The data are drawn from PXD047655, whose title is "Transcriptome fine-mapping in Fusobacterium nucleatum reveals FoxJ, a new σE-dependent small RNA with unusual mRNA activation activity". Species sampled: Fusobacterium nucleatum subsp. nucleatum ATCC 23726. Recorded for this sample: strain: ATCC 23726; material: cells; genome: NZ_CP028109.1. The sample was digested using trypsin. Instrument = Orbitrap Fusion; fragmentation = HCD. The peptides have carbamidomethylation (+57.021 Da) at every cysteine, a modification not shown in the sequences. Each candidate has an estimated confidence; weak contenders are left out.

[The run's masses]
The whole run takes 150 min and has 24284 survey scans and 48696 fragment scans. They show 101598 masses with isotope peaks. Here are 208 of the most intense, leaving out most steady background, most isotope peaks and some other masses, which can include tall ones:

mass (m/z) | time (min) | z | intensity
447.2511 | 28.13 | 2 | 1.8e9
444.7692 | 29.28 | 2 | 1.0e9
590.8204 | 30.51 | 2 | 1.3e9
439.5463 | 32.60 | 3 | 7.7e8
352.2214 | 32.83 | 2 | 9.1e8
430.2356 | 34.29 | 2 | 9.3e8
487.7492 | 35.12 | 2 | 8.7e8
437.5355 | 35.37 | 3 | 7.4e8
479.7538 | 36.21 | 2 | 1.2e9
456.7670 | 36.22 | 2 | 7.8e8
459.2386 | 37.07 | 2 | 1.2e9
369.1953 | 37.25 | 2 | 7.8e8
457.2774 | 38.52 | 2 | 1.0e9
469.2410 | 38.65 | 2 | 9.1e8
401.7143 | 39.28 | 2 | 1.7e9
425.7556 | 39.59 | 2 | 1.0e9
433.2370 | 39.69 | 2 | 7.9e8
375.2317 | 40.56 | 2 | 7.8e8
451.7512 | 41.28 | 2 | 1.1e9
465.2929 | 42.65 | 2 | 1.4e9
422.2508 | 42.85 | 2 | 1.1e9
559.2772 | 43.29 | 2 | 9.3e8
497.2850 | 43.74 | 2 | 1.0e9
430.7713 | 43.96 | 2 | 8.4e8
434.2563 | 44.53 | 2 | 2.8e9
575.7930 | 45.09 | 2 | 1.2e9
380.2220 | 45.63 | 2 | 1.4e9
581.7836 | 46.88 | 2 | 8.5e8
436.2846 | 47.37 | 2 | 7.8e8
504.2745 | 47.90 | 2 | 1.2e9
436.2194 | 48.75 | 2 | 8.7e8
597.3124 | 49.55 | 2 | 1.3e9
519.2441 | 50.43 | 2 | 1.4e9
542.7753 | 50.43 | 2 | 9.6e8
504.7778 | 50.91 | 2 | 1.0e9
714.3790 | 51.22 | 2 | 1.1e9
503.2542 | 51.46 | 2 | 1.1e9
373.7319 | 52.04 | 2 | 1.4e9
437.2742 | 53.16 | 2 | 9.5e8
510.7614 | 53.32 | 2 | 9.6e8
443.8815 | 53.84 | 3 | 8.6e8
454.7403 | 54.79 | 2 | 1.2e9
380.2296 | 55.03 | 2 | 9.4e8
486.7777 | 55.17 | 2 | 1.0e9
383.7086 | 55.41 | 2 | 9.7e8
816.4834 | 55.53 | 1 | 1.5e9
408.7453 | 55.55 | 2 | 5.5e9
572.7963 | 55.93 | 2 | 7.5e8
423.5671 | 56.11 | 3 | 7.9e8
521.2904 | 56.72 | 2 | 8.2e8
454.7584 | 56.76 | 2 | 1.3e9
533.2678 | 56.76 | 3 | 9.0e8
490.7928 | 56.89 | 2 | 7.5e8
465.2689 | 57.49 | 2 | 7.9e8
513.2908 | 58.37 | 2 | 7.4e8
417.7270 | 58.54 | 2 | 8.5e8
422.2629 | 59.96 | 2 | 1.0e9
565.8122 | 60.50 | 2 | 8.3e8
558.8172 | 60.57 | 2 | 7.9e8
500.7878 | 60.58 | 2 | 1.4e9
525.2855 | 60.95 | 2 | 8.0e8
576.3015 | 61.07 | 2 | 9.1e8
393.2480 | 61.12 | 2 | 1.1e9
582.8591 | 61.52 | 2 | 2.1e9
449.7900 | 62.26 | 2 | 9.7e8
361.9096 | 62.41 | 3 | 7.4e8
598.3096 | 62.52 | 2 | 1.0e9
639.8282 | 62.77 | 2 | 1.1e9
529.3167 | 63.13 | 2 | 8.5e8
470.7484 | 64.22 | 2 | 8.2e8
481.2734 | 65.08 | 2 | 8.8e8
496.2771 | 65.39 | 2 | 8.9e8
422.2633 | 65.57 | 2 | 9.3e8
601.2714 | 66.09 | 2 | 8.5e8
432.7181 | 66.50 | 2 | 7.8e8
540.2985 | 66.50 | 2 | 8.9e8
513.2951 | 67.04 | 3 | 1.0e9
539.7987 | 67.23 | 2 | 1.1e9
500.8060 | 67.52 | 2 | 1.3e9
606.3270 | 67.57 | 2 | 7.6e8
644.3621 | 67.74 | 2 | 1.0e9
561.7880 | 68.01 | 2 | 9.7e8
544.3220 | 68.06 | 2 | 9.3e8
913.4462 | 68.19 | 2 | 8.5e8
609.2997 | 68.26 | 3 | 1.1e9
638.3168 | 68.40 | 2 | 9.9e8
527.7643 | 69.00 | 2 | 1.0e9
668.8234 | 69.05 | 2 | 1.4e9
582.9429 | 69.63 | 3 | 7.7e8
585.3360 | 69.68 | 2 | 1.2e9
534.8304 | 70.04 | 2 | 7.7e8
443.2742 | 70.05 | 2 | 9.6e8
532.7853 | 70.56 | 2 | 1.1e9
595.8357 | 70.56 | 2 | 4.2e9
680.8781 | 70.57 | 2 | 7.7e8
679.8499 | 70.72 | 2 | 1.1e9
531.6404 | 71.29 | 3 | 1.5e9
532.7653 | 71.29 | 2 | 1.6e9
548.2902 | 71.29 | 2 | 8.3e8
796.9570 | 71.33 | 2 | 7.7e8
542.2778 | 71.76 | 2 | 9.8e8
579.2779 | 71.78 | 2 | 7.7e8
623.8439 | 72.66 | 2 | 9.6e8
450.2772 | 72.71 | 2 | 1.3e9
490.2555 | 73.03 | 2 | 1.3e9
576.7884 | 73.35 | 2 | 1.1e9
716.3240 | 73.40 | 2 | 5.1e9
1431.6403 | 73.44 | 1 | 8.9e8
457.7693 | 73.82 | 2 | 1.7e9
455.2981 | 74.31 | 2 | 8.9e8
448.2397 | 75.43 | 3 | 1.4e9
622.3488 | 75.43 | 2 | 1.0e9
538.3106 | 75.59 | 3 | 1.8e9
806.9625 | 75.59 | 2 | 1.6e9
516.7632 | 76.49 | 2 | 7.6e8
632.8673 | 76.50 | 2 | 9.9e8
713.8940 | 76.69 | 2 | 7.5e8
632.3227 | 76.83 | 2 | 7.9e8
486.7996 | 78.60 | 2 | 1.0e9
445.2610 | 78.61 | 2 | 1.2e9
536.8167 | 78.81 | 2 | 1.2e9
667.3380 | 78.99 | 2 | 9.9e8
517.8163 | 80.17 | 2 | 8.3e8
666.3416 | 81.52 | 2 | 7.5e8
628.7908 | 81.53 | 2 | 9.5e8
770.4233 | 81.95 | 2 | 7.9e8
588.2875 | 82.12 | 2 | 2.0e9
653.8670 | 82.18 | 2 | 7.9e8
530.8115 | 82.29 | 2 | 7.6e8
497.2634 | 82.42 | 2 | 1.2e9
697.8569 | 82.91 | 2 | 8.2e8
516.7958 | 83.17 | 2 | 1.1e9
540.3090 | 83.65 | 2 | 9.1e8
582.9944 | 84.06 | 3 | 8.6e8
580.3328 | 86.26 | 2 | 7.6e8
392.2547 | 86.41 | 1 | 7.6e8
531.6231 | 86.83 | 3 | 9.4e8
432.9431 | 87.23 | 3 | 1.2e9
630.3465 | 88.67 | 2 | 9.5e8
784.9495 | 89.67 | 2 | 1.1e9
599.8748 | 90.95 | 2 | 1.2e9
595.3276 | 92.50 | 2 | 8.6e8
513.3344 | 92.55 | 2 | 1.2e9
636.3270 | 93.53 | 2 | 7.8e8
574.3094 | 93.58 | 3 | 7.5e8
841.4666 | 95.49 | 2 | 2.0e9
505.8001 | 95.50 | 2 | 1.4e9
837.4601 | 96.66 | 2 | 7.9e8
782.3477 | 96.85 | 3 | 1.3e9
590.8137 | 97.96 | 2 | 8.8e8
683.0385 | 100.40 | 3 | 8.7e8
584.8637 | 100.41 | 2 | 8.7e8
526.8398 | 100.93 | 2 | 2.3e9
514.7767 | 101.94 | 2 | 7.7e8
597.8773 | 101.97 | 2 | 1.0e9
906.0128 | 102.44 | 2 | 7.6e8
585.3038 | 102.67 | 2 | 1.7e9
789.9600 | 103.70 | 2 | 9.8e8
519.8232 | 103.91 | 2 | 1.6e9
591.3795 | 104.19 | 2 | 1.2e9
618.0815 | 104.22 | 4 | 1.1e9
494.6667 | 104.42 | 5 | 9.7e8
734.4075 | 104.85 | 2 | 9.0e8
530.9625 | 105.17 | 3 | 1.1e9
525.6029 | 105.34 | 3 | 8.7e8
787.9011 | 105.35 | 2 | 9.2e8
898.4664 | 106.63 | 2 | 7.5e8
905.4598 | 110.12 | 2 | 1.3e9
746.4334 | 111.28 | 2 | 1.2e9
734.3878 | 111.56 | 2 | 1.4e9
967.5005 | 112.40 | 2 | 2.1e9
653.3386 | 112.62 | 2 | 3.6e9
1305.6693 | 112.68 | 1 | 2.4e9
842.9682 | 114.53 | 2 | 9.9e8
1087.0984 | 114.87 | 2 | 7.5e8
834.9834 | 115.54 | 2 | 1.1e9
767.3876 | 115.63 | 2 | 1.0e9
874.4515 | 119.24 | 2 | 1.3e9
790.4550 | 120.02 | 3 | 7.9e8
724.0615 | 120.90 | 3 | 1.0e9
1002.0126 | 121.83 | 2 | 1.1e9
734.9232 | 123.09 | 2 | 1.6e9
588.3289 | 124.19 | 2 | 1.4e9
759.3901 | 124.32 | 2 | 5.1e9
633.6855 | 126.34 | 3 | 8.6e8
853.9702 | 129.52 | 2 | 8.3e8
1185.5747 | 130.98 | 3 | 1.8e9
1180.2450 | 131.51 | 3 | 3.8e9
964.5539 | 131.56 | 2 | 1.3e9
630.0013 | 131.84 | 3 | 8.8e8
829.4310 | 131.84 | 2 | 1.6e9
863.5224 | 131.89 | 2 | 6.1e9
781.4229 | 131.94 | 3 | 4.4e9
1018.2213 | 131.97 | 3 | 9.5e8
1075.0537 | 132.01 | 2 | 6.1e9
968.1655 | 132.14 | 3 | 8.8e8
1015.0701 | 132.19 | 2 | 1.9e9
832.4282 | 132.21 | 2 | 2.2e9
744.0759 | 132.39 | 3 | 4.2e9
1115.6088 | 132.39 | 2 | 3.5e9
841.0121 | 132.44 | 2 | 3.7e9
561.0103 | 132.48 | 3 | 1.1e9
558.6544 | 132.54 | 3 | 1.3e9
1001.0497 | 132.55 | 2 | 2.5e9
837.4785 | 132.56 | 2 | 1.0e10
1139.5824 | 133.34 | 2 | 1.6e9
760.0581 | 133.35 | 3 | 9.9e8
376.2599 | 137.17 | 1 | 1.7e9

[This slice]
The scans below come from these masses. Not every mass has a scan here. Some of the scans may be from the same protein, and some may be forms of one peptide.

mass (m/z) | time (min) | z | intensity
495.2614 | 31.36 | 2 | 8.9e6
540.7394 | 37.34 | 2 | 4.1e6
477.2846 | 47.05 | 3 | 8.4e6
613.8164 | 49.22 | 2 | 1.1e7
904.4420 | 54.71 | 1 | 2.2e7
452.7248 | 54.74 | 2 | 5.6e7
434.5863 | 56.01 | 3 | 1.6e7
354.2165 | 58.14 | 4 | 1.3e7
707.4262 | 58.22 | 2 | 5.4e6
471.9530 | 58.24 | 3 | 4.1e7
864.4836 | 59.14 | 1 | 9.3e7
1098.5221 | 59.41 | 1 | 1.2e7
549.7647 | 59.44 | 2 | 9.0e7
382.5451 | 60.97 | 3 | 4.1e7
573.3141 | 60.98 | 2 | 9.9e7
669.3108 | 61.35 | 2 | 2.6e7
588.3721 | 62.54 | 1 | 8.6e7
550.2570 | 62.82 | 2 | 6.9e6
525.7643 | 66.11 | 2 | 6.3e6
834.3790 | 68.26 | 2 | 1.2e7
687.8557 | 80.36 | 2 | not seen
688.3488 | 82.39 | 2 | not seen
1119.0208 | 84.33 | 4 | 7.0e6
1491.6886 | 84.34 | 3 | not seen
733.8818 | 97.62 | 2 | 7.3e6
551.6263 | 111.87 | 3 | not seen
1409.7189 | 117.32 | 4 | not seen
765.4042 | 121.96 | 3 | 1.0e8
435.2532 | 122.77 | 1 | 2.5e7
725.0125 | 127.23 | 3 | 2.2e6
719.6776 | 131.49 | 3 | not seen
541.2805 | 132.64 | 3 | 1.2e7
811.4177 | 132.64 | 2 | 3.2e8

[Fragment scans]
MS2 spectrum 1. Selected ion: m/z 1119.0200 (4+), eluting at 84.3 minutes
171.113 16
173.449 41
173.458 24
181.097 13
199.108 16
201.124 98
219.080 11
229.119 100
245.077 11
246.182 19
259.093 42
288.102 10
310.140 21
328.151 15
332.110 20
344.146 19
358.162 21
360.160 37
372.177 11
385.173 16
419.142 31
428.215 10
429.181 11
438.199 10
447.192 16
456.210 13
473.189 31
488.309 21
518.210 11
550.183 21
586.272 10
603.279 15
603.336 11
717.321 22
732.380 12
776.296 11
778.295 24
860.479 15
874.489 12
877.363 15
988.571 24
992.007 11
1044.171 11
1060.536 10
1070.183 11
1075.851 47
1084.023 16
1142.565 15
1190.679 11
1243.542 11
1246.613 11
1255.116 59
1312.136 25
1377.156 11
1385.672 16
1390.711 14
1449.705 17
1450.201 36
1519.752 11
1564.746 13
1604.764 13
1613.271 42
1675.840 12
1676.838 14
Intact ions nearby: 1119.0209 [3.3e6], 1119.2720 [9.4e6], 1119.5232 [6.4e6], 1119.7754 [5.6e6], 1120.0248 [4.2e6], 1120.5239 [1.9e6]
Proposed peptide: DIMSSEDVEEIPTEGAFNPEYHHAVGVEASEDKKEDEIVK 99%
Protein: a variant or close relative of Protein GrpE (grpE, Q8RH07)
Peak annotations: 246.182 is y2 | 488.309 is y4 | 603.336 is y5 | 732.380 is y6 | 860.479 is y7 | 988.571 is y8 | 1390.711 is y12 | 1519.752 is y13 | 1675.840 is y15 | 992.007 is y18²⁺ | 1060.536 is y19²⁺ | 1255.116 is y22²⁺ | 1312.136 is y23²⁺ | 1385.672 is y24²⁺ | 1449.705 is y26²⁺ | 1564.746 is y28²⁺ | 1613.271 is y29²⁺ | 1075.851 is y29³⁺ | 229.119 is b2 | 360.160 is b3 | 447.192 is b4 | 778.295 is b7 | 877.363 is b8 | 1246.613 is y22-NH3²⁺ | 1377.156 is y24-NH3²⁺ | 1604.764 is y29-NH3²⁺ | 429.181 is b4-H2O | 201.124 is a2 | 171.113 is internal AV | 181.097 is internal PT-H2O | 199.108 is internal PT | 219.080 is internal MS | 245.077 is internal ED | 259.093 is internal EE | 310.140 is internal PTE-H2O | 328.151 is internal PTE | 332.110 is internal SED | 344.146 is internal EDV | 358.162 is internal VEE | 372.177 is internal EEI | 385.173 is internal PTEG | 419.142 is internal SSED | 456.210 is internal PTEGA | 473.189 is internal EDVE | 603.279 is internal PTEGAF | 1450.201 is y26²⁺ isotope | 1676.838 is y15 isotope

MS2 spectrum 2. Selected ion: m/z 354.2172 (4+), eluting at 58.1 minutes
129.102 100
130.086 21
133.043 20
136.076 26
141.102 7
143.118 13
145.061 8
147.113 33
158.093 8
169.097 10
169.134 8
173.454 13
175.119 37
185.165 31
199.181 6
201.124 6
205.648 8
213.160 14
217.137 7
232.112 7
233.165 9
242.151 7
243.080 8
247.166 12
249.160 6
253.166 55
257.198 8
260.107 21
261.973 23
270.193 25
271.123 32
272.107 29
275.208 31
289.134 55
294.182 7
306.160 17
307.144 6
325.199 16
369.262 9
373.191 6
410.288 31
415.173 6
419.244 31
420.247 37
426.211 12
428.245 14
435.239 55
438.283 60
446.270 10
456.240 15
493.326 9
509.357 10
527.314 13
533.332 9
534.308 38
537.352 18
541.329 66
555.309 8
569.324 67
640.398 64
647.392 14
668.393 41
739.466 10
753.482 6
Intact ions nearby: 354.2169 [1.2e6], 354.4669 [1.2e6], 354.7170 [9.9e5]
Proposed peptide: VIRPAMVIVCKK 99%
Protein: Protein GrpE (grpE, Q8RH07)
Peak annotations: 147.113 is y1 | 275.208 is y2 | 435.239 is y3 | 534.308 is y4 | 647.392 is y5 | 213.160 is b2 | 369.262 is b3 | 537.352 is b5 | 668.393 is b6 | 129.102 is y1-H2O | 130.086 is y1-NH3 | 257.198 is y2-H2O | 185.165 is a2 | 509.357 is a5 | 640.398 is a6 | 325.199 is internal RPA | 373.191 is internal IVC | 438.283 is internal IRPA | 456.240 is internal RPAM | 133.043 is Imm-C(cam)

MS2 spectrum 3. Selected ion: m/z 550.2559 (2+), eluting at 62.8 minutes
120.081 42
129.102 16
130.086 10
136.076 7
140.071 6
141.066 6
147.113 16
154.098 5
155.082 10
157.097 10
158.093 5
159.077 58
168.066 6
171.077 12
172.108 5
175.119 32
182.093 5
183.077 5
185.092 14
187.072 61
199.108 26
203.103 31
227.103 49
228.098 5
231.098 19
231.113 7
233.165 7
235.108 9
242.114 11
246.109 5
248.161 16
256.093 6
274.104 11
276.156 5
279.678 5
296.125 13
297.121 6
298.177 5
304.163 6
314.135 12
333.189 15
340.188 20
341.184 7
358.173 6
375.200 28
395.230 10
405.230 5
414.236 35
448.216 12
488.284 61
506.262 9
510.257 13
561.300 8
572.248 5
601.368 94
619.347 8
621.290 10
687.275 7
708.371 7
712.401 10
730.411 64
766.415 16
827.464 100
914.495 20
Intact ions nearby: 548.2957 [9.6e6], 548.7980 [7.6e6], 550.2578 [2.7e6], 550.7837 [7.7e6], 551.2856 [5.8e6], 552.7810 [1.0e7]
Proposed peptide: QADFQN(deam)FTK 85% / something unlisted 15%
Protein: Protein GrpE (grpE, Q8RH07)
Peak annotations: 147.113 is y1 | 248.161 is y2 | 395.230 is y3 | 510.257 is y4 | 129.102 is y1-H2O | 130.086 is y1-NH3 | 621.290 is y5-NH3 | 182.093 is b2-H2O | 183.077 is b2-NH3 | 297.121 is b3-H2O | 572.248 is b5-H2O | 687.275 is b6-H2O | 172.108 is a2 | 120.081 is Imm-F

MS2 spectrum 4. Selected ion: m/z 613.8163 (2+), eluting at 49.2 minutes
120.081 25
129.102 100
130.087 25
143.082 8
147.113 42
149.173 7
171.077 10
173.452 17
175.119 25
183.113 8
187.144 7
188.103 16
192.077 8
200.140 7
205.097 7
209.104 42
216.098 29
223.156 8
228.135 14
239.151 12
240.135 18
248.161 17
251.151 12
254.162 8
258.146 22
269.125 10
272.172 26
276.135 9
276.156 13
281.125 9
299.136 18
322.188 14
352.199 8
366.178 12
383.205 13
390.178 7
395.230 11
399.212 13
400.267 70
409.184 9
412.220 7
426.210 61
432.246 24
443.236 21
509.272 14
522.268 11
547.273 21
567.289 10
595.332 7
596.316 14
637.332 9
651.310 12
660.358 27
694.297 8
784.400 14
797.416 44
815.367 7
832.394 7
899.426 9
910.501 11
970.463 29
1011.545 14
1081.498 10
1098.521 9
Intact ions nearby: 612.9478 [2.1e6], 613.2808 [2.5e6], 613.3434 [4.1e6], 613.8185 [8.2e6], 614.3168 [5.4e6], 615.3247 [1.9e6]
Compared with scan 3, this peptide measures about 127.12 Da heavier. Shared peaks include scan 3's y1, y2 and y3.
Proposed peptide: KQADFQNFTK 90%
Protein: Protein GrpE (grpE, Q8RH07)
Peak annotations: 147.113 is y1 | 248.161 is y2 | 395.230 is y3 | 509.272 is y4 | 637.332 is y5 | 784.400 is y6 | 899.426 is y7 | 970.463 is y8 | 1098.521 is y9 | 832.394 is b7 | 129.102 is y1-H2O | 130.087 is y1-NH3 | 1081.498 is y9-NH3 | 239.151 is b2-H2O | 240.135 is b2-NH3 | 815.367 is b7-NH3 | 390.178 is internal FQN | 120.081 is Imm-F

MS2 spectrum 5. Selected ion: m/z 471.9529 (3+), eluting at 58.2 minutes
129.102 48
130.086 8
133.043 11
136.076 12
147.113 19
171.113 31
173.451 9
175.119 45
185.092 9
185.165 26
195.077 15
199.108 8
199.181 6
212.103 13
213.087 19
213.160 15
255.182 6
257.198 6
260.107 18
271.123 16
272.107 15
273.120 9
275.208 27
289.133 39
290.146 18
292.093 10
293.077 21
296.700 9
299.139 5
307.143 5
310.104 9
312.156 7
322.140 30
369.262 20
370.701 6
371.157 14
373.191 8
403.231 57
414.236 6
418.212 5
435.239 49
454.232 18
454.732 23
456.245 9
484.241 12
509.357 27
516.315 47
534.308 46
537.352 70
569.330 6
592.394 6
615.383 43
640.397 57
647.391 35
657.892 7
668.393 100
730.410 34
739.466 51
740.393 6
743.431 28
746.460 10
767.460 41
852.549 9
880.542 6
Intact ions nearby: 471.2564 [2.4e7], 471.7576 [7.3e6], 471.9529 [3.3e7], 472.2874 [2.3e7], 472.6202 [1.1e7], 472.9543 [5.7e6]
Same neutral mass as scan 2, at another charge and at about the same time. Recurring here: that scan's b3, b5, b6, y1, y2, y3, y4 and y5.
Proposed peptide: VIRPAMVIVCKK 99%
Protein: Protein GrpE (grpE, Q8RH07)
Peak annotations: 147.113 is y1 | 275.208 is y2 | 435.239 is y3 | 534.308 is y4 | 647.391 is y5 | 746.460 is y6 | 657.892 is y11²⁺ | 213.160 is b2 | 369.262 is b3 | 537.352 is b5 | 668.393 is b6 | 767.460 is b7 | 880.542 is b8 | 129.102 is y1-H2O | 130.086 is y1-NH3 | 257.198 is y2-H2O | 418.212 is y3-NH3 | 185.165 is a2 | 509.357 is a5 | 640.397 is a6 | 739.466 is a7 | 852.549 is a8 | 373.191 is internal IVC | 133.043 is Imm-C(cam)

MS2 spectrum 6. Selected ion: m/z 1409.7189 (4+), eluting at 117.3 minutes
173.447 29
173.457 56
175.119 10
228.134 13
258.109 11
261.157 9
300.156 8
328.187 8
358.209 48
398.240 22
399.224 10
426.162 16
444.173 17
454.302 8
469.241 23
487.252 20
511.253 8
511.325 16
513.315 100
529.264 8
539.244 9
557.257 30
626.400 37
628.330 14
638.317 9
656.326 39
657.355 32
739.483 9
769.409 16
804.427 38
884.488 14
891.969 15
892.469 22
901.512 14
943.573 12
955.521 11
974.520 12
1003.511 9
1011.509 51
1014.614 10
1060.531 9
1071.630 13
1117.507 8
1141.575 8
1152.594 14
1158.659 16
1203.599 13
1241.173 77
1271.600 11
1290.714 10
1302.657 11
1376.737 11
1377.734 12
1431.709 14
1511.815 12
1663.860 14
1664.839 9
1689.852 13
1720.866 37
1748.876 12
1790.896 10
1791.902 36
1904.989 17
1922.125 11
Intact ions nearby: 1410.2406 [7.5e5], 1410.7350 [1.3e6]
Proposed peptide: unassigned

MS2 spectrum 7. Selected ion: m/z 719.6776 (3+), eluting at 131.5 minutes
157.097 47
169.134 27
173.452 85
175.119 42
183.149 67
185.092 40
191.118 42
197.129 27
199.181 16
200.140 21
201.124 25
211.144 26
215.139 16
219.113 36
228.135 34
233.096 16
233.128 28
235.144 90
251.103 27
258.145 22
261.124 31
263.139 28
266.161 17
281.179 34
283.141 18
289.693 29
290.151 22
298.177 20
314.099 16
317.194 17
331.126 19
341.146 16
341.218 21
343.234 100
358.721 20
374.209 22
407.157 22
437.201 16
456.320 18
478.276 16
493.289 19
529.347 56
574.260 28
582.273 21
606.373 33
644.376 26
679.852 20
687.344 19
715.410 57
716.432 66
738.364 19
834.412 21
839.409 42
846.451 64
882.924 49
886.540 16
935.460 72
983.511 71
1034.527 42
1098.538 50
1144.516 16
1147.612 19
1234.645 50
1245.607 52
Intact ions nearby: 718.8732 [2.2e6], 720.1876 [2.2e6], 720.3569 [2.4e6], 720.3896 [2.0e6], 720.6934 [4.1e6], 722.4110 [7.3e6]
Proposed peptide: YVIGMDDESLVTFLHMMR 99%
Protein: GTPase Obg (obg, Q8RHS8)
Peak annotations: 175.119 is y1 | 437.201 is y3 | 574.260 is y4 | 687.344 is y5 | 834.412 is y6 | 935.460 is y7 | 1034.527 is y8 | 1147.612 is y9 | 1234.645 is y10 | 263.139 is b2 | 235.144 is a2

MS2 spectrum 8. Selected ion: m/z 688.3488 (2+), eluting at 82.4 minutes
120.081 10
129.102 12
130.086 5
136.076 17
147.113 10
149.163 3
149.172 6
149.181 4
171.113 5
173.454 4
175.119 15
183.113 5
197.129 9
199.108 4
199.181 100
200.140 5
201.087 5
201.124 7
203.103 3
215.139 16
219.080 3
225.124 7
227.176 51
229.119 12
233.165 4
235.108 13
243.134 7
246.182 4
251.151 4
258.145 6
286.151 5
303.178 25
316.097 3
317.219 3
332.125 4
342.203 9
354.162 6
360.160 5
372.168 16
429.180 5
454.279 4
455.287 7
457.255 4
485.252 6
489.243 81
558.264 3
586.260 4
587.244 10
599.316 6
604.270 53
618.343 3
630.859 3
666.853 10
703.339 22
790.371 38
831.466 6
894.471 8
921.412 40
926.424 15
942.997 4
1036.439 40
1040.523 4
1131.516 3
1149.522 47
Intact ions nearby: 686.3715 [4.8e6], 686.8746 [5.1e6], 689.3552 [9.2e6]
Proposed peptide: LILDMSVN(deam)GEQR 99%
Protein: GTPase Obg (obg, Q8RHS8)
Peak annotations: 175.119 is y1 | 303.178 is y2 | 489.243 is y4 | 604.270 is y5 | 703.339 is y6 | 790.371 is y7 | 921.412 is y8 | 1036.439 is y9 | 1149.522 is y10 | 227.176 is b2 | 455.287 is b4 | 286.151 is y2-NH3 | 586.260 is y5-H2O | 587.244 is y5-NH3 | 1131.516 is y10-H2O | 199.181 is a2 | 201.124 is internal LD-CO | 219.080 is internal MS | 229.119 is internal LD | 342.203 is internal ILD | 360.160 is internal LDM

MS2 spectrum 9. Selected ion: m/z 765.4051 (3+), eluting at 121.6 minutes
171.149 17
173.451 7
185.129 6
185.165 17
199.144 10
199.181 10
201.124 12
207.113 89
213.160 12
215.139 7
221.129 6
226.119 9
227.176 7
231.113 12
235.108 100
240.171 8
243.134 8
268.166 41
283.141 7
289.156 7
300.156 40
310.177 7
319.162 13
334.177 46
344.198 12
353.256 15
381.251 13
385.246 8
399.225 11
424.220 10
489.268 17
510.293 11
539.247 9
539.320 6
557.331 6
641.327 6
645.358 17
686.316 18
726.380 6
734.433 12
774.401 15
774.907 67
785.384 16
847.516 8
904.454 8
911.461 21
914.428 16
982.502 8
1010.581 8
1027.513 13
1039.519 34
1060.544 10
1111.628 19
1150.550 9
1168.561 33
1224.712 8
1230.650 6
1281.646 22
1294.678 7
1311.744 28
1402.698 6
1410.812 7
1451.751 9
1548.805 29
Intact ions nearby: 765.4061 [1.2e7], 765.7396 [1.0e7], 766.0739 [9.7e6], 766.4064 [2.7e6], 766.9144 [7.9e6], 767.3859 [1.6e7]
Proposed peptide: SFVIADIPGLIEGAHEGVGLGDK 99%
Protein: GTPase Obg (obg, Q8RHS8)
Peak annotations: 319.162 is y3 | 489.268 is y5 | 645.358 is y7 | 774.401 is y8 | 911.461 is y9 | 982.502 is y10 | 1039.519 is y11 | 1168.561 is y12 | 1281.646 is y13 | 641.327 is y13²⁺ | 1451.751 is y15 | 726.380 is y15²⁺ | 1548.805 is y16 | 774.907 is y16²⁺ | 235.108 is b2 | 334.177 is b3 | 1150.550 is y12-H2O | 207.113 is a2 | 185.129 is internal IA | 185.165 is internal VI-CO | 199.181 is internal LI-CO | 213.160 is internal VI | 215.139 is internal IE-CO | 227.176 is internal LI | 243.134 is internal IE | 268.166 is internal IPG | 300.156 is internal IAD | 381.251 is internal IPGL | 399.225 is internal VIAD | 510.293 is internal PGLIE

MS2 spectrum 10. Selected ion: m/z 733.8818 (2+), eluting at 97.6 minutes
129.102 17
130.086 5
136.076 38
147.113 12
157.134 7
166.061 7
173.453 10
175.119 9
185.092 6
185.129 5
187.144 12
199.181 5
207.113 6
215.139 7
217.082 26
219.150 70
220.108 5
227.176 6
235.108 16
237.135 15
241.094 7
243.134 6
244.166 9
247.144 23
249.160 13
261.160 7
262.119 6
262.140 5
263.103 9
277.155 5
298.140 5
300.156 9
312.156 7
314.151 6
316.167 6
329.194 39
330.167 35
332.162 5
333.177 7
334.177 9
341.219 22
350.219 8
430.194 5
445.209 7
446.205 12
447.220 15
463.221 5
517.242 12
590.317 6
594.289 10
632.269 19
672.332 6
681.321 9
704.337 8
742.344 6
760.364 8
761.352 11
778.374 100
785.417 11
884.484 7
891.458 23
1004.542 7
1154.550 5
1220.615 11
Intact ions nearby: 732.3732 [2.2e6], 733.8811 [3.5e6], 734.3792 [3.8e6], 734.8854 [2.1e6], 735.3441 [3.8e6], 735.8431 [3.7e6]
Proposed peptide: FVSELLPSFNADK 99%
Protein: Putative cysteine--tRNA ligase (HMPREF0397_1533, D5RE98)
Peak annotations: 147.113 is y1 | 262.140 is y2 | 333.177 is y3 | 447.220 is y4 | 594.289 is y5 | 681.321 is y6 | 778.374 is y7 | 891.458 is y8 | 1004.542 is y9 | 1220.615 is y11 | 247.144 is b2 | 334.177 is b3 | 463.221 is b4 | 129.102 is y1-H2O | 130.086 is y1-NH3 | 430.194 is y4-NH3 | 332.162 is y6-H2O²⁺ | 760.364 is y7-H2O | 761.352 is y7-NH3 | 316.167 is b3-H2O | 445.209 is b4-H2O | 219.150 is a2 | 185.092 is internal PS | 199.181 is internal LL-CO | 207.113 is internal SF-CO | 215.139 is internal EL-CO | 217.082 is internal SE | 227.176 is internal LL | 235.108 is internal SF | 243.134 is internal EL | 262.119 is internal FN | 312.156 is internal SEL-H2O | 330.167 is internal SEL | 446.205 is internal PSFN | 517.242 is internal PSFNA | 632.269 is internal PSFNAD

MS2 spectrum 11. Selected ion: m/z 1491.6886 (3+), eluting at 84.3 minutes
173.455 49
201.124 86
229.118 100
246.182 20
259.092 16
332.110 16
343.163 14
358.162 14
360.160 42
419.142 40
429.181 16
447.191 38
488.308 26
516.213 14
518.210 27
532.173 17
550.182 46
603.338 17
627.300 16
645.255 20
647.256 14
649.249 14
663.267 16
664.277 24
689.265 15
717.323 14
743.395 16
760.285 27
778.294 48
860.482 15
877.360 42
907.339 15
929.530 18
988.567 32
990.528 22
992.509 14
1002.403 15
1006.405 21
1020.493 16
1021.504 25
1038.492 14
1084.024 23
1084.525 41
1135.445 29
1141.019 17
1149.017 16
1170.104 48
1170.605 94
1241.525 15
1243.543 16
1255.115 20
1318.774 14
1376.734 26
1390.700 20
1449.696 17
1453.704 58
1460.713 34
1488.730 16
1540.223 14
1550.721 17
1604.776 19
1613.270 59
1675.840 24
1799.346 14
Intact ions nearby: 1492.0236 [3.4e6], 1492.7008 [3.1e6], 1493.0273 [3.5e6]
Same neutral mass as scan 1, at another charge and at about the same time. Shared peaks include scan 1's y4, y5, y8, y12, y15, y22²⁺, y26²⁺ and y29²⁺.
Proposed peptide: DIMSSEDVEEIPTEGAFNPEYHHAVGVEASEDKKEDEIVK 90%
Protein: a variant or close relative of Protein GrpE (grpE, Q8RH07)
Peak annotations: 246.182 is y2 | 488.308 is y4 | 603.338 is y5 | 988.567 is y8 | 1390.700 is y12 | 1675.840 is y15 | 1255.115 is y22²⁺ | 1449.696 is y26²⁺ | 1613.270 is y29²⁺ | 229.118 is b2 | 360.160 is b3 | 447.191 is b4 | 663.267 is b6 | 778.294 is b7 | 877.360 is b8 | 1006.405 is b9 | 1135.445 is b10 | 429.181 is b4-H2O | 516.213 is b5-H2O | 645.255 is b6-H2O | 760.285 is b7-H2O | 201.124 is a2 | 259.092 is internal EE | 332.110 is internal SED | 358.162 is internal VEE | 419.142 is internal SSED

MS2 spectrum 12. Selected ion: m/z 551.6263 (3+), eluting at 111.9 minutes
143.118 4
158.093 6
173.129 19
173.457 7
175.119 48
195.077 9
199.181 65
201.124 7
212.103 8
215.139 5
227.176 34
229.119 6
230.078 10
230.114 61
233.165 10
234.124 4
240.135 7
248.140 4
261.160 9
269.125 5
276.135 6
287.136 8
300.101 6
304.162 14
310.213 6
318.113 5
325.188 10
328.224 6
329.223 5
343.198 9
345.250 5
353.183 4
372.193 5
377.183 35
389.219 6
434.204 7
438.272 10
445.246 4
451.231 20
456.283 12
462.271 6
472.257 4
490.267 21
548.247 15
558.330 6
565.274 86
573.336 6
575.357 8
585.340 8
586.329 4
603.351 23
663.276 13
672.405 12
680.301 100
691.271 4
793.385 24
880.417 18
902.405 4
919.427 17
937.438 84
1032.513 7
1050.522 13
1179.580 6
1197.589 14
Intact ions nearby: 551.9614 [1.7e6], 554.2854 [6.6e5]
Proposed peptide: IITQFLGSLDNFER 99%
Protein: Protein GrpE (grpE, Q8RH07)
Peak annotations: 175.119 is y1 | 304.162 is y2 | 451.231 is y3 | 565.274 is y4 | 680.301 is y5 | 793.385 is y6 | 880.417 is y7 | 937.438 is y8 | 1050.522 is y9 | 1197.589 is y10 | 227.176 is b2 | 328.224 is b3 | 456.283 is b4 | 603.351 is b5 | 158.093 is y1-NH3 | 287.136 is y2-NH3 | 434.204 is y3-NH3 | 548.247 is y4-NH3 | 663.276 is y5-NH3 | 919.427 is y8-H2O | 1032.513 is y9-H2O | 1179.580 is y10-H2O | 310.213 is b3-H2O | 438.272 is b4-H2O | 585.340 is b5-H2O | 586.329 is b5-NH3 | 199.181 is a2 | 575.357 is a5 | 173.129 is internal SL-CO | 201.124 is internal SL | 212.103 is internal TQ-H2O | 215.139 is internal IT | 229.119 is internal LD | 230.078 is internal DN | 230.114 is internal TQ | 233.165 is internal FL-CO | 248.140 is internal QF-CO | 261.160 is internal FL | 276.135 is internal QF | 325.188 is internal ITQ-H2O | 343.198 is internal ITQ | 377.183 is internal TQF | 389.219 is internal QFL | 490.267 is internal ITQF

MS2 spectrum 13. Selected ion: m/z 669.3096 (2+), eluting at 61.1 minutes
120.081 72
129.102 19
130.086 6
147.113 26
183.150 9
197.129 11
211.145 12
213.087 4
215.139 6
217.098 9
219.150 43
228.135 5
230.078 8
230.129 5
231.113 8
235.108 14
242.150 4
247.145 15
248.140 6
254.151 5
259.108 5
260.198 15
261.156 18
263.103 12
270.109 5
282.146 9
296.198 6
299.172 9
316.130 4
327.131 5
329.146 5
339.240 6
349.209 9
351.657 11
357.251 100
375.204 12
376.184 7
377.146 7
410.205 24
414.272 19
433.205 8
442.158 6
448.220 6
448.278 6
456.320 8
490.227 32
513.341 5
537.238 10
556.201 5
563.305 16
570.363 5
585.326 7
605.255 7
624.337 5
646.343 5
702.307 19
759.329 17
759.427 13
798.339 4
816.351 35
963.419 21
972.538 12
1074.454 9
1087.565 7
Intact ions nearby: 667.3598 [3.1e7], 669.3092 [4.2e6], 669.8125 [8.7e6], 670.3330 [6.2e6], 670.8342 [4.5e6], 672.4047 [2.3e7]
Proposed peptide: FVQFGGPDGGDGGK 99%
Protein: GTPase Obg (obg, Q8RHS8)
Peak annotations: 147.113 is y1 | 261.156 is y3 | 376.184 is y4 | 433.205 is y5 | 490.227 is y6 | 605.255 is y7 | 702.307 is y8 | 351.657 is y8²⁺ | 759.329 is y9 | 816.351 is y10 | 963.419 is y11 | 247.145 is b2 | 375.204 is b3 | 129.102 is y1-H2O | 130.086 is y1-NH3 | 798.339 is y10-H2O | 1074.454 is y12-NH3 | 537.238 is y12-H2O²⁺ | 219.150 is a2 | 213.087 is internal PD | 228.135 is internal VQ | 230.078 is internal DGG | 270.109 is internal GPD | 327.131 is internal GGPD | 442.158 is internal PDGGD | 120.081 is Imm-F

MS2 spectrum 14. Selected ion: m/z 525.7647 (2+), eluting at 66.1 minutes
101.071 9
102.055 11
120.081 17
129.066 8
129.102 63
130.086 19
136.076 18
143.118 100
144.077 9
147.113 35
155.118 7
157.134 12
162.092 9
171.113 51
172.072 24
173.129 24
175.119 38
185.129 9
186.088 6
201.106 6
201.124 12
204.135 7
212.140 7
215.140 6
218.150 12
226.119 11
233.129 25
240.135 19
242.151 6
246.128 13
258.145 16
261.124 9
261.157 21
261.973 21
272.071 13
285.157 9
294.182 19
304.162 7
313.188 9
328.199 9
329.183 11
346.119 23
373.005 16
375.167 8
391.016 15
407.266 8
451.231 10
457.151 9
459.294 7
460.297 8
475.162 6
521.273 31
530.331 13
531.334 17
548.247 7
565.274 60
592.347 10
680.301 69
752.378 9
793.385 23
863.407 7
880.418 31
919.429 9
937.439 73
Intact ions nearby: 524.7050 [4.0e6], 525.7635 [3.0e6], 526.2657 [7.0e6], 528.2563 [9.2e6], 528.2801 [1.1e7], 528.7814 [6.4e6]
Compared with scan 12, the neutral mass is about 602.34 Da lighter. Shared peaks include that scan's y1, y2, y3, y4, y5, y6, y7 and y8.
Proposed peptide: LGSLDNFER 99%
Protein: Protein GrpE (grpE, Q8RH07)
Peak annotations: 175.119 is y1 | 304.162 is y2 | 451.231 is y3 | 565.274 is y4 | 680.301 is y5 | 793.385 is y6 | 880.418 is y7 | 937.439 is y8 | 171.113 is b2 | 258.145 is b3 | 548.247 is y4-NH3 | 919.429 is y8-H2O | 240.135 is b3-H2O | 143.118 is a2 | 173.129 is internal SL-CO | 201.124 is internal SL | 102.055 is Imm-E | 120.081 is Imm-F

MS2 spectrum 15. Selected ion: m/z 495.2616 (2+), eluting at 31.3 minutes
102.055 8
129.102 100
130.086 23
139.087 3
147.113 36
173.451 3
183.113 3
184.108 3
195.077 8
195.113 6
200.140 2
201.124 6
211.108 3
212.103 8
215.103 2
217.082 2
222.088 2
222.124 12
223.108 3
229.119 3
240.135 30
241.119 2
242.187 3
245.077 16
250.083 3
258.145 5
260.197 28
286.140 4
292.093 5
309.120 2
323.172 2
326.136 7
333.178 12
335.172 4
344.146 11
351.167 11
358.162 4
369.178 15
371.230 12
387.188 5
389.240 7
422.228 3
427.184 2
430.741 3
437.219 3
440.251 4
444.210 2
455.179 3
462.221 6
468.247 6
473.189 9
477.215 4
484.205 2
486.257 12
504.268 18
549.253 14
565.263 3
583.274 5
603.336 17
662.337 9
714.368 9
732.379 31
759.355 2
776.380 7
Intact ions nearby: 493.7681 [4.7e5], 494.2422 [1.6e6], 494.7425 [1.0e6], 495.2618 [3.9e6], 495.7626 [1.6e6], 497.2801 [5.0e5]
Proposed peptide: EKEVDELK 99%
Protein: Protein GrpE (grpE, Q8RH07)
Peak annotations: 147.113 is y1 | 260.197 is y2 | 389.240 is y3 | 504.268 is y4 | 603.336 is y5 | 732.379 is y6 | 430.741 is y7²⁺ | 258.145 is b2 | 387.188 is b3 | 486.257 is b4 | 129.102 is y1-H2O | 130.086 is y1-NH3 | 242.187 is y2-H2O | 371.230 is y3-H2O | 714.368 is y6-H2O | 422.228 is y7-NH3²⁺ | 240.135 is b2-H2O | 241.119 is b2-NH3 | 369.178 is b3-H2O | 468.247 is b4-H2O | 583.274 is b5-H2O | 102.055 is a1 | 201.124 is internal EV-CO | 211.108 is internal EV-H2O | 215.103 is internal VD | 217.082 is internal DE-CO | 229.119 is internal EV | 245.077 is internal DE | 326.136 is internal EVD-H2O | 344.146 is internal EVD | 358.162 is internal DEL | 473.189 is internal EVDE
Looks chimeric with: NPNLSEGEK [z=2] - 212.103 is b2 | 333.178 is y3 | 462.221 is y4 | 549.253 is y5 | 662.337 is y6 | 776.380 is y7

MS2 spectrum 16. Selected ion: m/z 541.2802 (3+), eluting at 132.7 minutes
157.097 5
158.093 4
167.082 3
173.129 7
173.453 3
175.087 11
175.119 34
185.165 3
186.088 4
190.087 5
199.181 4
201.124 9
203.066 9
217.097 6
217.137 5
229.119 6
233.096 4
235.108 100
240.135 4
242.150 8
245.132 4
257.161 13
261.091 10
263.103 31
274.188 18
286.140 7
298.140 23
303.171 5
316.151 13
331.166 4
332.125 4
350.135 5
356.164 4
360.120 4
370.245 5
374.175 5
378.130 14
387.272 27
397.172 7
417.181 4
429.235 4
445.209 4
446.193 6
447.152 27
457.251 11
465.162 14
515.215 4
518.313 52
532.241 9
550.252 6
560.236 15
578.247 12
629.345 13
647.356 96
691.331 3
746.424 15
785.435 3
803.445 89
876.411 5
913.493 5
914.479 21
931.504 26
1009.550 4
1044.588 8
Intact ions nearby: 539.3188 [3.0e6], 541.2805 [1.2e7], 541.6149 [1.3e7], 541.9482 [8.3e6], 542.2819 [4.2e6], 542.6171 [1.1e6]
Proposed peptide: DFDSLLQGVEMIVR 99%
Protein: Protein GrpE (grpE, Q8RH07)
Peak annotations: 175.119 is y1 | 274.188 is y2 | 387.272 is y3 | 518.313 is y4 | 647.356 is y5 | 746.424 is y6 | 803.445 is y7 | 931.504 is y8 | 1044.588 is y9 | 263.103 is b2 | 378.130 is b3 | 465.162 is b4 | 578.247 is b5 | 691.331 is b6 | 876.411 is b8 | 158.093 is y1-NH3 | 257.161 is y2-NH3 | 370.245 is y3-NH3 | 629.345 is y5-H2O | 785.435 is y7-H2O | 913.493 is y8-H2O | 914.479 is y8-NH3 | 457.251 is y8-H2O²⁺ | 360.120 is b3-H2O | 447.152 is b4-H2O | 560.236 is b5-H2O | 235.108 is a2 | 350.135 is a3 | 550.252 is a5 | 157.097 is internal GV | 173.129 is internal SL-CO | 186.088 is internal QG | 201.124 is internal SL | 203.066 is internal DS | 217.137 is internal MI-CO | 229.119 is internal VE | 233.096 is internal EM-CO | 242.150 is internal LQ | 245.132 is internal MI | 261.091 is internal EM | 286.140 is internal GVE | 298.140 is internal DSL-H2O | 316.151 is internal DSL | 356.164 is internal EMI-H2O | 374.175 is internal EMI | 417.181 is internal GVEM | 429.235 is internal DSLL

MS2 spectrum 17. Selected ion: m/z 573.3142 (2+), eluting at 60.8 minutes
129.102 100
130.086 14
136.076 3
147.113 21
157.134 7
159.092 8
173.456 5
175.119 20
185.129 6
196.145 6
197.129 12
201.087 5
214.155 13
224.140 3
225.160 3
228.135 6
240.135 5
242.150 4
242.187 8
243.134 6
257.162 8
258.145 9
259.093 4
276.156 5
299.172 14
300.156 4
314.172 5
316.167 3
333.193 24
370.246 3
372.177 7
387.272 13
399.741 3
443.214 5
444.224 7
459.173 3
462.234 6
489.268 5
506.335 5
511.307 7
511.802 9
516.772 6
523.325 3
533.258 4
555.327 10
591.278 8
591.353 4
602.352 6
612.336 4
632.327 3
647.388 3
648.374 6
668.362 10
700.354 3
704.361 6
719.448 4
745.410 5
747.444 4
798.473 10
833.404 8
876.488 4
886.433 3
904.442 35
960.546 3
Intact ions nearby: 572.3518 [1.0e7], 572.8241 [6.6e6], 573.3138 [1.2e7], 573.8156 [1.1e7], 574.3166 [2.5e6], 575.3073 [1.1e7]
Proposed peptide: LKAEIEEWK 99%
Protein: Protein GrpE (grpE, Q8RH07)
Peak annotations: 147.113 is y1 | 333.193 is y2 | 462.234 is y3 | 591.278 is y4 | 704.361 is y5 | 833.404 is y6 | 904.442 is y7 | 516.772 is y8²⁺ | 242.187 is b2 | 129.102 is y1-H2O | 130.086 is y1-NH3 | 316.167 is y2-NH3 | 444.224 is y3-H2O | 886.433 is y7-H2O | 225.160 is b2-NH3 | 314.172 is internal AEI | 372.177 is internal EIE | 443.214 is internal AEIE | 159.092 is Imm-W

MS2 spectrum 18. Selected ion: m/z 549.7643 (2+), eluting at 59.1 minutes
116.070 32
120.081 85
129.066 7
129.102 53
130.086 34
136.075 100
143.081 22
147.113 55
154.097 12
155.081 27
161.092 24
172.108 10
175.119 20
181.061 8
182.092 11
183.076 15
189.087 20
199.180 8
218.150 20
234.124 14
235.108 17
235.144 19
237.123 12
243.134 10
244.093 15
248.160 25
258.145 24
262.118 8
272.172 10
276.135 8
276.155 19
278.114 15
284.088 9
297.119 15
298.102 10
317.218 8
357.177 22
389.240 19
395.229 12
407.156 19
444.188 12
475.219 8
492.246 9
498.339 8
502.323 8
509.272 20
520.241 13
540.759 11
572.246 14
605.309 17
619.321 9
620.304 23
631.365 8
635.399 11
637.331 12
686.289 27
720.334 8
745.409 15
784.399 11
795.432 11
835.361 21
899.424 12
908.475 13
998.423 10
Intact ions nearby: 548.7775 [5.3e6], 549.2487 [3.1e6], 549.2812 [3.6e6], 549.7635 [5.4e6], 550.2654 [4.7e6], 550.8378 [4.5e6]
Compared with scan 3, this peptide measures about 0.98 Da lighter. Shared peaks include that scan's y1, y2 and y3. Shifted by that mass: that scan's y4 to 509.272.
Proposed peptide: QADFQNFTK 99%
Protein: Protein GrpE (grpE, Q8RH07)
Peak annotations: 147.113 is y1 | 248.160 is y2 | 395.229 is y3 | 509.272 is y4 | 637.331 is y5 | 784.399 is y6 | 899.424 is y7 | 129.102 is y1-H2O | 130.086 is y1-NH3 | 492.246 is y4-NH3 | 619.321 is y5-H2O | 620.304 is y5-NH3 | 182.092 is b2-H2O | 183.076 is b2-NH3 | 297.119 is b3-H2O | 298.102 is b3-NH3 | 444.188 is b4-H2O | 572.246 is b5-H2O | 686.289 is b6-H2O | 172.108 is a2 | 540.759 is parent-H2O²⁺ | 120.081 is Imm-F

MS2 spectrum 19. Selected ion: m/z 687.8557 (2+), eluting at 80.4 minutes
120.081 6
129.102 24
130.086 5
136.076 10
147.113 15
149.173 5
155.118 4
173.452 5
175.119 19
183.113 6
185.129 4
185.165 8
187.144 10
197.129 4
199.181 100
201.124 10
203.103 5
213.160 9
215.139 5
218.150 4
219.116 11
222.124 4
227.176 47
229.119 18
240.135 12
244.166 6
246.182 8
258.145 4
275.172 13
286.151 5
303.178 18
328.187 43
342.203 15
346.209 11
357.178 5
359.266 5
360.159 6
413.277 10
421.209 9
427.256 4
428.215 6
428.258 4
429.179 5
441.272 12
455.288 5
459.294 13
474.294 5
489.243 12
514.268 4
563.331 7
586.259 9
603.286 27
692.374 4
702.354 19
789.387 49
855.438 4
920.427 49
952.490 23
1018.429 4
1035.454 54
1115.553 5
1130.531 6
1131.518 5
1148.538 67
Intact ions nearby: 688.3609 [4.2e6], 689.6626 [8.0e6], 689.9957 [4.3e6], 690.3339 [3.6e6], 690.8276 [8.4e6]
Against scan 8, this peptide measures about 0.99 Da lighter. Recurring here: that scan's b2, b4, y1, y2 and y4. Moved by the same mass: scan 8's y5 to 603.286, y6 to 702.354, y7 to 789.387, y8 to 920.427, y9 to 1035.454.
Proposed peptide: LILDMSVNGEQR 99%
Protein: GTPase Obg (obg, Q8RHS8)
Peak annotations: 175.119 is y1 | 303.178 is y2 | 489.243 is y4 | 603.286 is y5 | 702.354 is y6 | 789.387 is y7 | 920.427 is y8 | 1035.454 is y9 | 1148.538 is y10 | 227.176 is b2 | 455.288 is b4 | 286.151 is y2-NH3 | 586.259 is y5-NH3 | 1018.429 is y9-NH3 | 1130.531 is y10-H2O | 1131.518 is y10-NH3 | 199.181 is a2 | 201.124 is internal LD-CO | 229.119 is internal LD | 342.203 is internal ILD | 360.159 is internal LDM

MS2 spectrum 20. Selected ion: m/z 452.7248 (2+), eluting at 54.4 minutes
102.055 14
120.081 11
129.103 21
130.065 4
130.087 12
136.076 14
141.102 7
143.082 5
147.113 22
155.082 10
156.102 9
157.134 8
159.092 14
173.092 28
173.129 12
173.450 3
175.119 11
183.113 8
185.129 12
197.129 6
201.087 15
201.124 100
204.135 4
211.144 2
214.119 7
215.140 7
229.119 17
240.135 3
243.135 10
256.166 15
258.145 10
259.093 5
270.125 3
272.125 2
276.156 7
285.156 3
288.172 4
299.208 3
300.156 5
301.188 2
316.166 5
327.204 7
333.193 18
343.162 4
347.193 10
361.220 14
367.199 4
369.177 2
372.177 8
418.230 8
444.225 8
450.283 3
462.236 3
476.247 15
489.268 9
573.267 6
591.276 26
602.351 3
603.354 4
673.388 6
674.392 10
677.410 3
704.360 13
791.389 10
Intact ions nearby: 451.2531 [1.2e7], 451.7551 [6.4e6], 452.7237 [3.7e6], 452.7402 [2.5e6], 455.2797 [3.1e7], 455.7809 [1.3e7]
Compared with scan 17, this peptide measures about 241.18 Da lighter. The peaks in common include scan 17's y1, y2, y3, y4 and y5.
Proposed peptide: AEIEEWK 99%
Protein: Protein GrpE (grpE, Q8RH07)
Peak annotations: 147.113 is y1 | 333.193 is y2 | 462.236 is y3 | 591.276 is y4 | 704.360 is y5 | 201.087 is b2 | 129.103 is y1-H2O | 130.087 is y1-NH3 | 316.166 is y2-NH3 | 444.225 is y3-H2O | 573.267 is y4-H2O | 173.092 is a2 | 372.177 is internal EIE | 102.055 is Imm-E | 159.092 is Imm-W

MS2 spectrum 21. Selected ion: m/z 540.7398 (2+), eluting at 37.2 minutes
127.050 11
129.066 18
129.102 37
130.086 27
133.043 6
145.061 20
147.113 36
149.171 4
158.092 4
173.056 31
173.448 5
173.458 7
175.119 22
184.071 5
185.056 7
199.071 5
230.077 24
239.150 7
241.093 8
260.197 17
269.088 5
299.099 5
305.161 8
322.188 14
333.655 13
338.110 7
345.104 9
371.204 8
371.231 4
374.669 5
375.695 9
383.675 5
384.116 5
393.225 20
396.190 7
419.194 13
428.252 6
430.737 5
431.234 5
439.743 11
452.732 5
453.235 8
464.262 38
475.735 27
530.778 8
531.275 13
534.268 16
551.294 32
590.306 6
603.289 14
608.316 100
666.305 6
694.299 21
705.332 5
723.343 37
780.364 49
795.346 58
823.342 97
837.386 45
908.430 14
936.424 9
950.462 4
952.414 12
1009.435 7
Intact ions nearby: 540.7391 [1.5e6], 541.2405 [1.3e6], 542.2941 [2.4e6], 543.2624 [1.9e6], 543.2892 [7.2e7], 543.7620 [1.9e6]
Proposed peptide: AGN(deam)GGDGSAAFR 99%
Protein: GTPase Obg (obg, Q8RHS8)
Peak annotations: 175.119 is y1 | 322.188 is y2 | 393.225 is y3 | 464.262 is y4 | 551.294 is y5 | 608.316 is y6 | 723.343 is y7 | 780.364 is y8 | 837.386 is y9 | 419.194 is y9²⁺ | 952.414 is y10 | 1009.435 is y11 | 129.066 is b2 | 158.092 is y1-NH3 | 305.161 is y2-NH3 | 534.268 is y5-NH3 | 590.306 is y6-H2O | 705.332 is y7-H2O | 127.050 is internal GS-H2O | 145.061 is internal GS | 173.056 is internal GN(deam) | 230.077 is internal GN(deam)G | 345.104 is internal N(deam)GGD

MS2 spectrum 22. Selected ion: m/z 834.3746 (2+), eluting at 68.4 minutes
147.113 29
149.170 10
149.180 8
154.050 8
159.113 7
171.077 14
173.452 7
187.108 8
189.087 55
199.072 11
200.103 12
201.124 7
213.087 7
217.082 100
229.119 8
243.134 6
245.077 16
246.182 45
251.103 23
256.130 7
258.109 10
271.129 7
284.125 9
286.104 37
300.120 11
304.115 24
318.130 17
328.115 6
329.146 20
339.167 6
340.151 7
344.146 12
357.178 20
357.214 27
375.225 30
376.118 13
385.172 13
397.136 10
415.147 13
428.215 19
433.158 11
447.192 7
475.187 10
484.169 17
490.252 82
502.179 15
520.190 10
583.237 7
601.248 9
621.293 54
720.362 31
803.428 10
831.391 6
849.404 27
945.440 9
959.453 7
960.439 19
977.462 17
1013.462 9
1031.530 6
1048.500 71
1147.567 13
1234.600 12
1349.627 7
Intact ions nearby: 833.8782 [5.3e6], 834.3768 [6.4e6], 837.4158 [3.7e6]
Proposed peptide: DYNDEDINSLNEVK 90%
Protein: Putative cysteine--tRNA ligase (HMPREF0397_1533, D5RE98)
Peak annotations: 147.113 is y1 | 246.182 is y2 | 375.225 is y3 | 803.428 is y7 | 1031.530 is y9 | 357.214 is y3-H2O | 376.118 is b3-NH3 | 251.103 is a2

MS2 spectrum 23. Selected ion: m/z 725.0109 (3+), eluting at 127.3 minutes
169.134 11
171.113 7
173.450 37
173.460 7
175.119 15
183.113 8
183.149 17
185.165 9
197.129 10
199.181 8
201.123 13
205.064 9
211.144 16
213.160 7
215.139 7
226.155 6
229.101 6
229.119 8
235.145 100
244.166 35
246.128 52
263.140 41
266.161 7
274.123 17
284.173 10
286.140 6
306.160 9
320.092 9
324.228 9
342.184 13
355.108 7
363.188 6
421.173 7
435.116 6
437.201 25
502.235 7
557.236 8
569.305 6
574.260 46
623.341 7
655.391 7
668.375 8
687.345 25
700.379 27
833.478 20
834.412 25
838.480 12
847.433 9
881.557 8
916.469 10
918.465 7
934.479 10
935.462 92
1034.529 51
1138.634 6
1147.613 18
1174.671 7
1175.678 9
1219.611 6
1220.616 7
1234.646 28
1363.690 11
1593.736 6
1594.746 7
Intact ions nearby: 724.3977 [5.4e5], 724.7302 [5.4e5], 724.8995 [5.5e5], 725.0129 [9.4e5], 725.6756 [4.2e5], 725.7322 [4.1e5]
Compared with scan 7, this peptide measures about 16.00 Da heavier. The peaks in common include that scan's y3, y4, y5, y6, y7, y8, y9 and y10.
Proposed peptide: YVIGM(ox)DDESLVTFLHMMR 99%
Protein: GTPase Obg (obg, Q8RHS8)
Peak annotations: 175.119 is y1 | 306.160 is y2 | 437.201 is y3 | 574.260 is y4 | 687.345 is y5 | 834.412 is y6 | 935.462 is y7 | 1034.529 is y8 | 1147.613 is y9 | 1234.646 is y10 | 1363.690 is y11 | 1593.736 is y13 | 263.140 is b2 | 557.236 is y4-NH3 | 235.145 is a2 | 171.113 is internal IG | 183.113 is internal SL-H2O | 185.165 is internal VI-CO | 201.123 is internal SL | 205.064 is internal GM(ox) | 213.160 is internal VI | 320.092 is internal GM(ox)D | 435.116 is internal GM(ox)DD | 1594.746 is y13 isotope

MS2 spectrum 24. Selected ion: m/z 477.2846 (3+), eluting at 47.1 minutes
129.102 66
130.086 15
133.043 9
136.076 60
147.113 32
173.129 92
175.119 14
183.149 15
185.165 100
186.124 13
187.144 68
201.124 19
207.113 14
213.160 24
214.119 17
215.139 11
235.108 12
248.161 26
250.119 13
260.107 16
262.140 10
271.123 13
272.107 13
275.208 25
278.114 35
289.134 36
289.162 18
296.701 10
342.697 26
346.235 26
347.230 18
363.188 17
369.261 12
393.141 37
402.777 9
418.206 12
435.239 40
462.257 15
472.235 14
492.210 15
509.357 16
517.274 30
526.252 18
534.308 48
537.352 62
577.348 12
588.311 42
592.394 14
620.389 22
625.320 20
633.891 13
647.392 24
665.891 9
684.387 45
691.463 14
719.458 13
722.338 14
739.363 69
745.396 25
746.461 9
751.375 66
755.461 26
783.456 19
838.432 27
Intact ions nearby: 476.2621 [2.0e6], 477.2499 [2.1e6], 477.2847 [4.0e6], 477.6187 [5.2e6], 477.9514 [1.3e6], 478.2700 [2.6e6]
Compared with scan 2, the neutral mass is about 15.99 Da heavier. Shared peaks include scan 2's b2, b3, b5, y1, y2, y3, y4 and y5. Shifted by that mass: scan 2's b6 to 684.387.
Proposed peptide: VIRPAM(ox)VIVCKK 99%
Protein: Protein GrpE (grpE, Q8RH07)
Peak annotations: 147.113 is y1 | 275.208 is y2 | 435.239 is y3 | 534.308 is y4 | 647.392 is y5 | 746.461 is y6 | 665.891 is y11²⁺ | 213.160 is b2 | 369.261 is b3 | 537.352 is b5 | 684.387 is b6 | 342.697 is b6²⁺ | 783.456 is b7 | 129.102 is y1-H2O | 130.086 is y1-NH3 | 633.891 is y11-CH4SO²⁺ | 620.389 is b6-CH4SO | 719.458 is b7-CH4SO | 185.165 is a2 | 509.357 is a5 | 755.461 is a7 | 472.235 is internal RPAM(ox) | 133.043 is Imm-C(cam)

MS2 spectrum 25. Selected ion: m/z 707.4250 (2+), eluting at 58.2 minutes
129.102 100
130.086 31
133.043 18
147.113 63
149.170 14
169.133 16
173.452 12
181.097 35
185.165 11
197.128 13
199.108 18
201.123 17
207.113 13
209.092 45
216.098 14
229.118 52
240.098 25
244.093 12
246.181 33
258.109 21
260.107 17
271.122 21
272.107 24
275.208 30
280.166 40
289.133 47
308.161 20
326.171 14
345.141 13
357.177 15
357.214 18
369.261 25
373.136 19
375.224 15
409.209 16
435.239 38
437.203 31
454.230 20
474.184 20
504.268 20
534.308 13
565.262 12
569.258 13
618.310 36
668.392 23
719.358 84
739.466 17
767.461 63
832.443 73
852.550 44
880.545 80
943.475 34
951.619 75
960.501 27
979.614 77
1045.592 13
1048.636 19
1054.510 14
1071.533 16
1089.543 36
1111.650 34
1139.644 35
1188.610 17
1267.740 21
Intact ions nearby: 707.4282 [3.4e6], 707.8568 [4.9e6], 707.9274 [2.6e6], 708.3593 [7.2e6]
The same neutral mass as scan 5, in a different charge state and at about the same time. The peaks in common include that scan's b3, b6, b7, b8, y1, y2, y3 and y4.
Proposed peptide: VIRPAMVIVCKK 99%
Protein: Protein GrpE (grpE, Q8RH07)
Peak annotations: 147.113 is y1 | 275.208 is y2 | 435.239 is y3 | 534.308 is y4 | 1045.592 is y9 | 369.261 is b3 | 668.392 is b6 | 767.461 is b7 | 880.545 is b8 | 979.614 is b9 | 1139.644 is b10 | 1267.740 is b11 | 129.102 is y1-H2O | 130.086 is y1-NH3 | 375.224 is b7-H2O²⁺ | 185.165 is a2 | 739.466 is a7 | 852.550 is a8 | 951.619 is a9 | 1111.650 is a10 | 133.043 is Imm-C(cam)
Looks chimeric with: EPVEQLTNEEVK [z=2] - 246.181 is y2 | 326.171 is b3 | 504.268 is y4 | 618.310 is y5 | 719.358 is y6 | 832.443 is y7 | 960.501 is y8 | 1089.543 is y9 | 1188.610 is y10

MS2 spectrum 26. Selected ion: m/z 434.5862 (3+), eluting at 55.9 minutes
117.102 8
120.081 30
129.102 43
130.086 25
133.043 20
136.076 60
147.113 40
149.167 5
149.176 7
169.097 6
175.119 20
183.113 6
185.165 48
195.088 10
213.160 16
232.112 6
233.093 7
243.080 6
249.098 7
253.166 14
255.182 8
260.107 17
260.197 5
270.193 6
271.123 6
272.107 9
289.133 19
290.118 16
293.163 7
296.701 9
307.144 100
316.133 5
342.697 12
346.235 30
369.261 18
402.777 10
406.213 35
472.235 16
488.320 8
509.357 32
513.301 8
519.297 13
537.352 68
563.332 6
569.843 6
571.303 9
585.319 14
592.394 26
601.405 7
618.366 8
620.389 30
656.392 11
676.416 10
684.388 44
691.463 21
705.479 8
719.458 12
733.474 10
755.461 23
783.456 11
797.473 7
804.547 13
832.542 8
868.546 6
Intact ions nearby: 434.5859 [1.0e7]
Compared with scan 24, this peptide measures about 128.10 Da lighter. The peaks in common include that scan's b2, b3, b5, b6, b6²⁺, b7 and y1. Shifted by that mass: scan 24's y3 to 307.144 (y2 here), y4 to 406.213 (y3 here), y5 to 519.297 (y4 here), y6 to 618.366 (y5 here).
Proposed peptide: VIRPAM(ox)VIVCK 99%
Protein: Protein GrpE (grpE, Q8RH07)
Peak annotations: 147.113 is y1 | 307.144 is y2 | 406.213 is y3 | 519.297 is y4 | 618.366 is y5 | 213.160 is b2 | 369.261 is b3 | 537.352 is b5 | 684.388 is b6 | 342.697 is b6²⁺ | 783.456 is b7 | 129.102 is y1-H2O | 130.086 is y1-NH3 | 289.133 is y2-H2O | 290.118 is y2-NH3 | 620.389 is b6-CH4SO | 719.458 is b7-CH4SO | 832.542 is b8-CH4SO | 185.165 is a2 | 509.357 is a5 | 656.392 is a6 | 755.461 is a7 | 316.133 is internal PAM(ox) | 472.235 is internal RPAM(ox) | 133.043 is Imm-C(cam)

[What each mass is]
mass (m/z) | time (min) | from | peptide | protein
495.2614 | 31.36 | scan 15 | EKEVDELK | grpE
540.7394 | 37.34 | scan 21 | AGN(deam)GGDGSAAFR | obg
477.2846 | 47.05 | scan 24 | VIRPAM(ox)VIVCKK | grpE
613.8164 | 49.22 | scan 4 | KQADFQNFTK | grpE
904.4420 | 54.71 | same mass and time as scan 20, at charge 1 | AEIEEWK | grpE
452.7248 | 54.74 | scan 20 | AEIEEWK | grpE
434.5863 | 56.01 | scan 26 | VIRPAM(ox)VIVCK | grpE
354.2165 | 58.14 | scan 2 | VIRPAMVIVCKK | grpE
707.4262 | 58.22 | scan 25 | VIRPAMVIVCKK | grpE
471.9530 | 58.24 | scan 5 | VIRPAMVIVCKK | grpE
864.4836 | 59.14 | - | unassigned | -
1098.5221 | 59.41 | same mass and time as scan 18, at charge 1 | QADFQNFTK | grpE
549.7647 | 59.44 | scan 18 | QADFQNFTK | grpE
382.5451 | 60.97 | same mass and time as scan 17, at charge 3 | LKAEIEEWK | grpE
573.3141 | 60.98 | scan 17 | LKAEIEEWK | grpE
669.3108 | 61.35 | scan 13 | FVQFGGPDGGDGGK | obg
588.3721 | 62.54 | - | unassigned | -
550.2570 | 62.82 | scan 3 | QADFQN(deam)FTK | grpE
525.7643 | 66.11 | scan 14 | LGSLDNFER | grpE
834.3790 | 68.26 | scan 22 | DYNDEDINSLNEVK | Putative cysteine--tRNA ligase (D5RE98)
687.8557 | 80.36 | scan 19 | LILDMSVNGEQR | obg
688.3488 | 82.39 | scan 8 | LILDMSVN(deam)GEQR | obg
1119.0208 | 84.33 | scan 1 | DIMSSEDVEEIPTEGAFNPEYHHAVGVEASEDKKEDEIVK | a variant or close relative of grpE
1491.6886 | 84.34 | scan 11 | DIMSSEDVEEIPTEGAFNPEYHHAVGVEASEDKKEDEIVK | a variant or close relative of grpE
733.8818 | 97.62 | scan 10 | FVSELLPSFNADK | Putative cysteine--tRNA ligase (D5RE98)
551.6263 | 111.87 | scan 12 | IITQFLGSLDNFER | grpE
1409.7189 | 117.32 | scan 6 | unassigned | -
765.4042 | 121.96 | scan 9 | SFVIADIPGLIEGAHEGVGLGDK | obg
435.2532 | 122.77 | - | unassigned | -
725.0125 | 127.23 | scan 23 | YVIGM(ox)DDESLVTFLHMMR | obg
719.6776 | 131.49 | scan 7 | YVIGMDDESLVTFLHMMR | obg
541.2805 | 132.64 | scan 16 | DFDSLLQGVEMIVR | grpE
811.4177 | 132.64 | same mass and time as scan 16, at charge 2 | DFDSLLQGVEMIVR | grpE

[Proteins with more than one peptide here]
- Scans 1, 2, 3, 4, 5, 11, 12, 14, 15, 16, 17, 18, 20, 24, 25 and 26: 11 peptides of Protein GrpE (grpE, Q8RH07) or of its close relatives.
- Scans 7, 8, 9, 13, 19, 21 and 23: 5 peptides of GTPase Obg (obg, Q8RHS8). These scans cover residues 12-23, 27-40, 103-114, 207-229 and 381-398 of its 428 residues.
- Scans 10 and 22: 2 peptides of Putative cysteine--tRNA ligase (HMPREF0397_1533, D5RE98). These scans cover residues 137-149 and 156-169 of its 316 residues.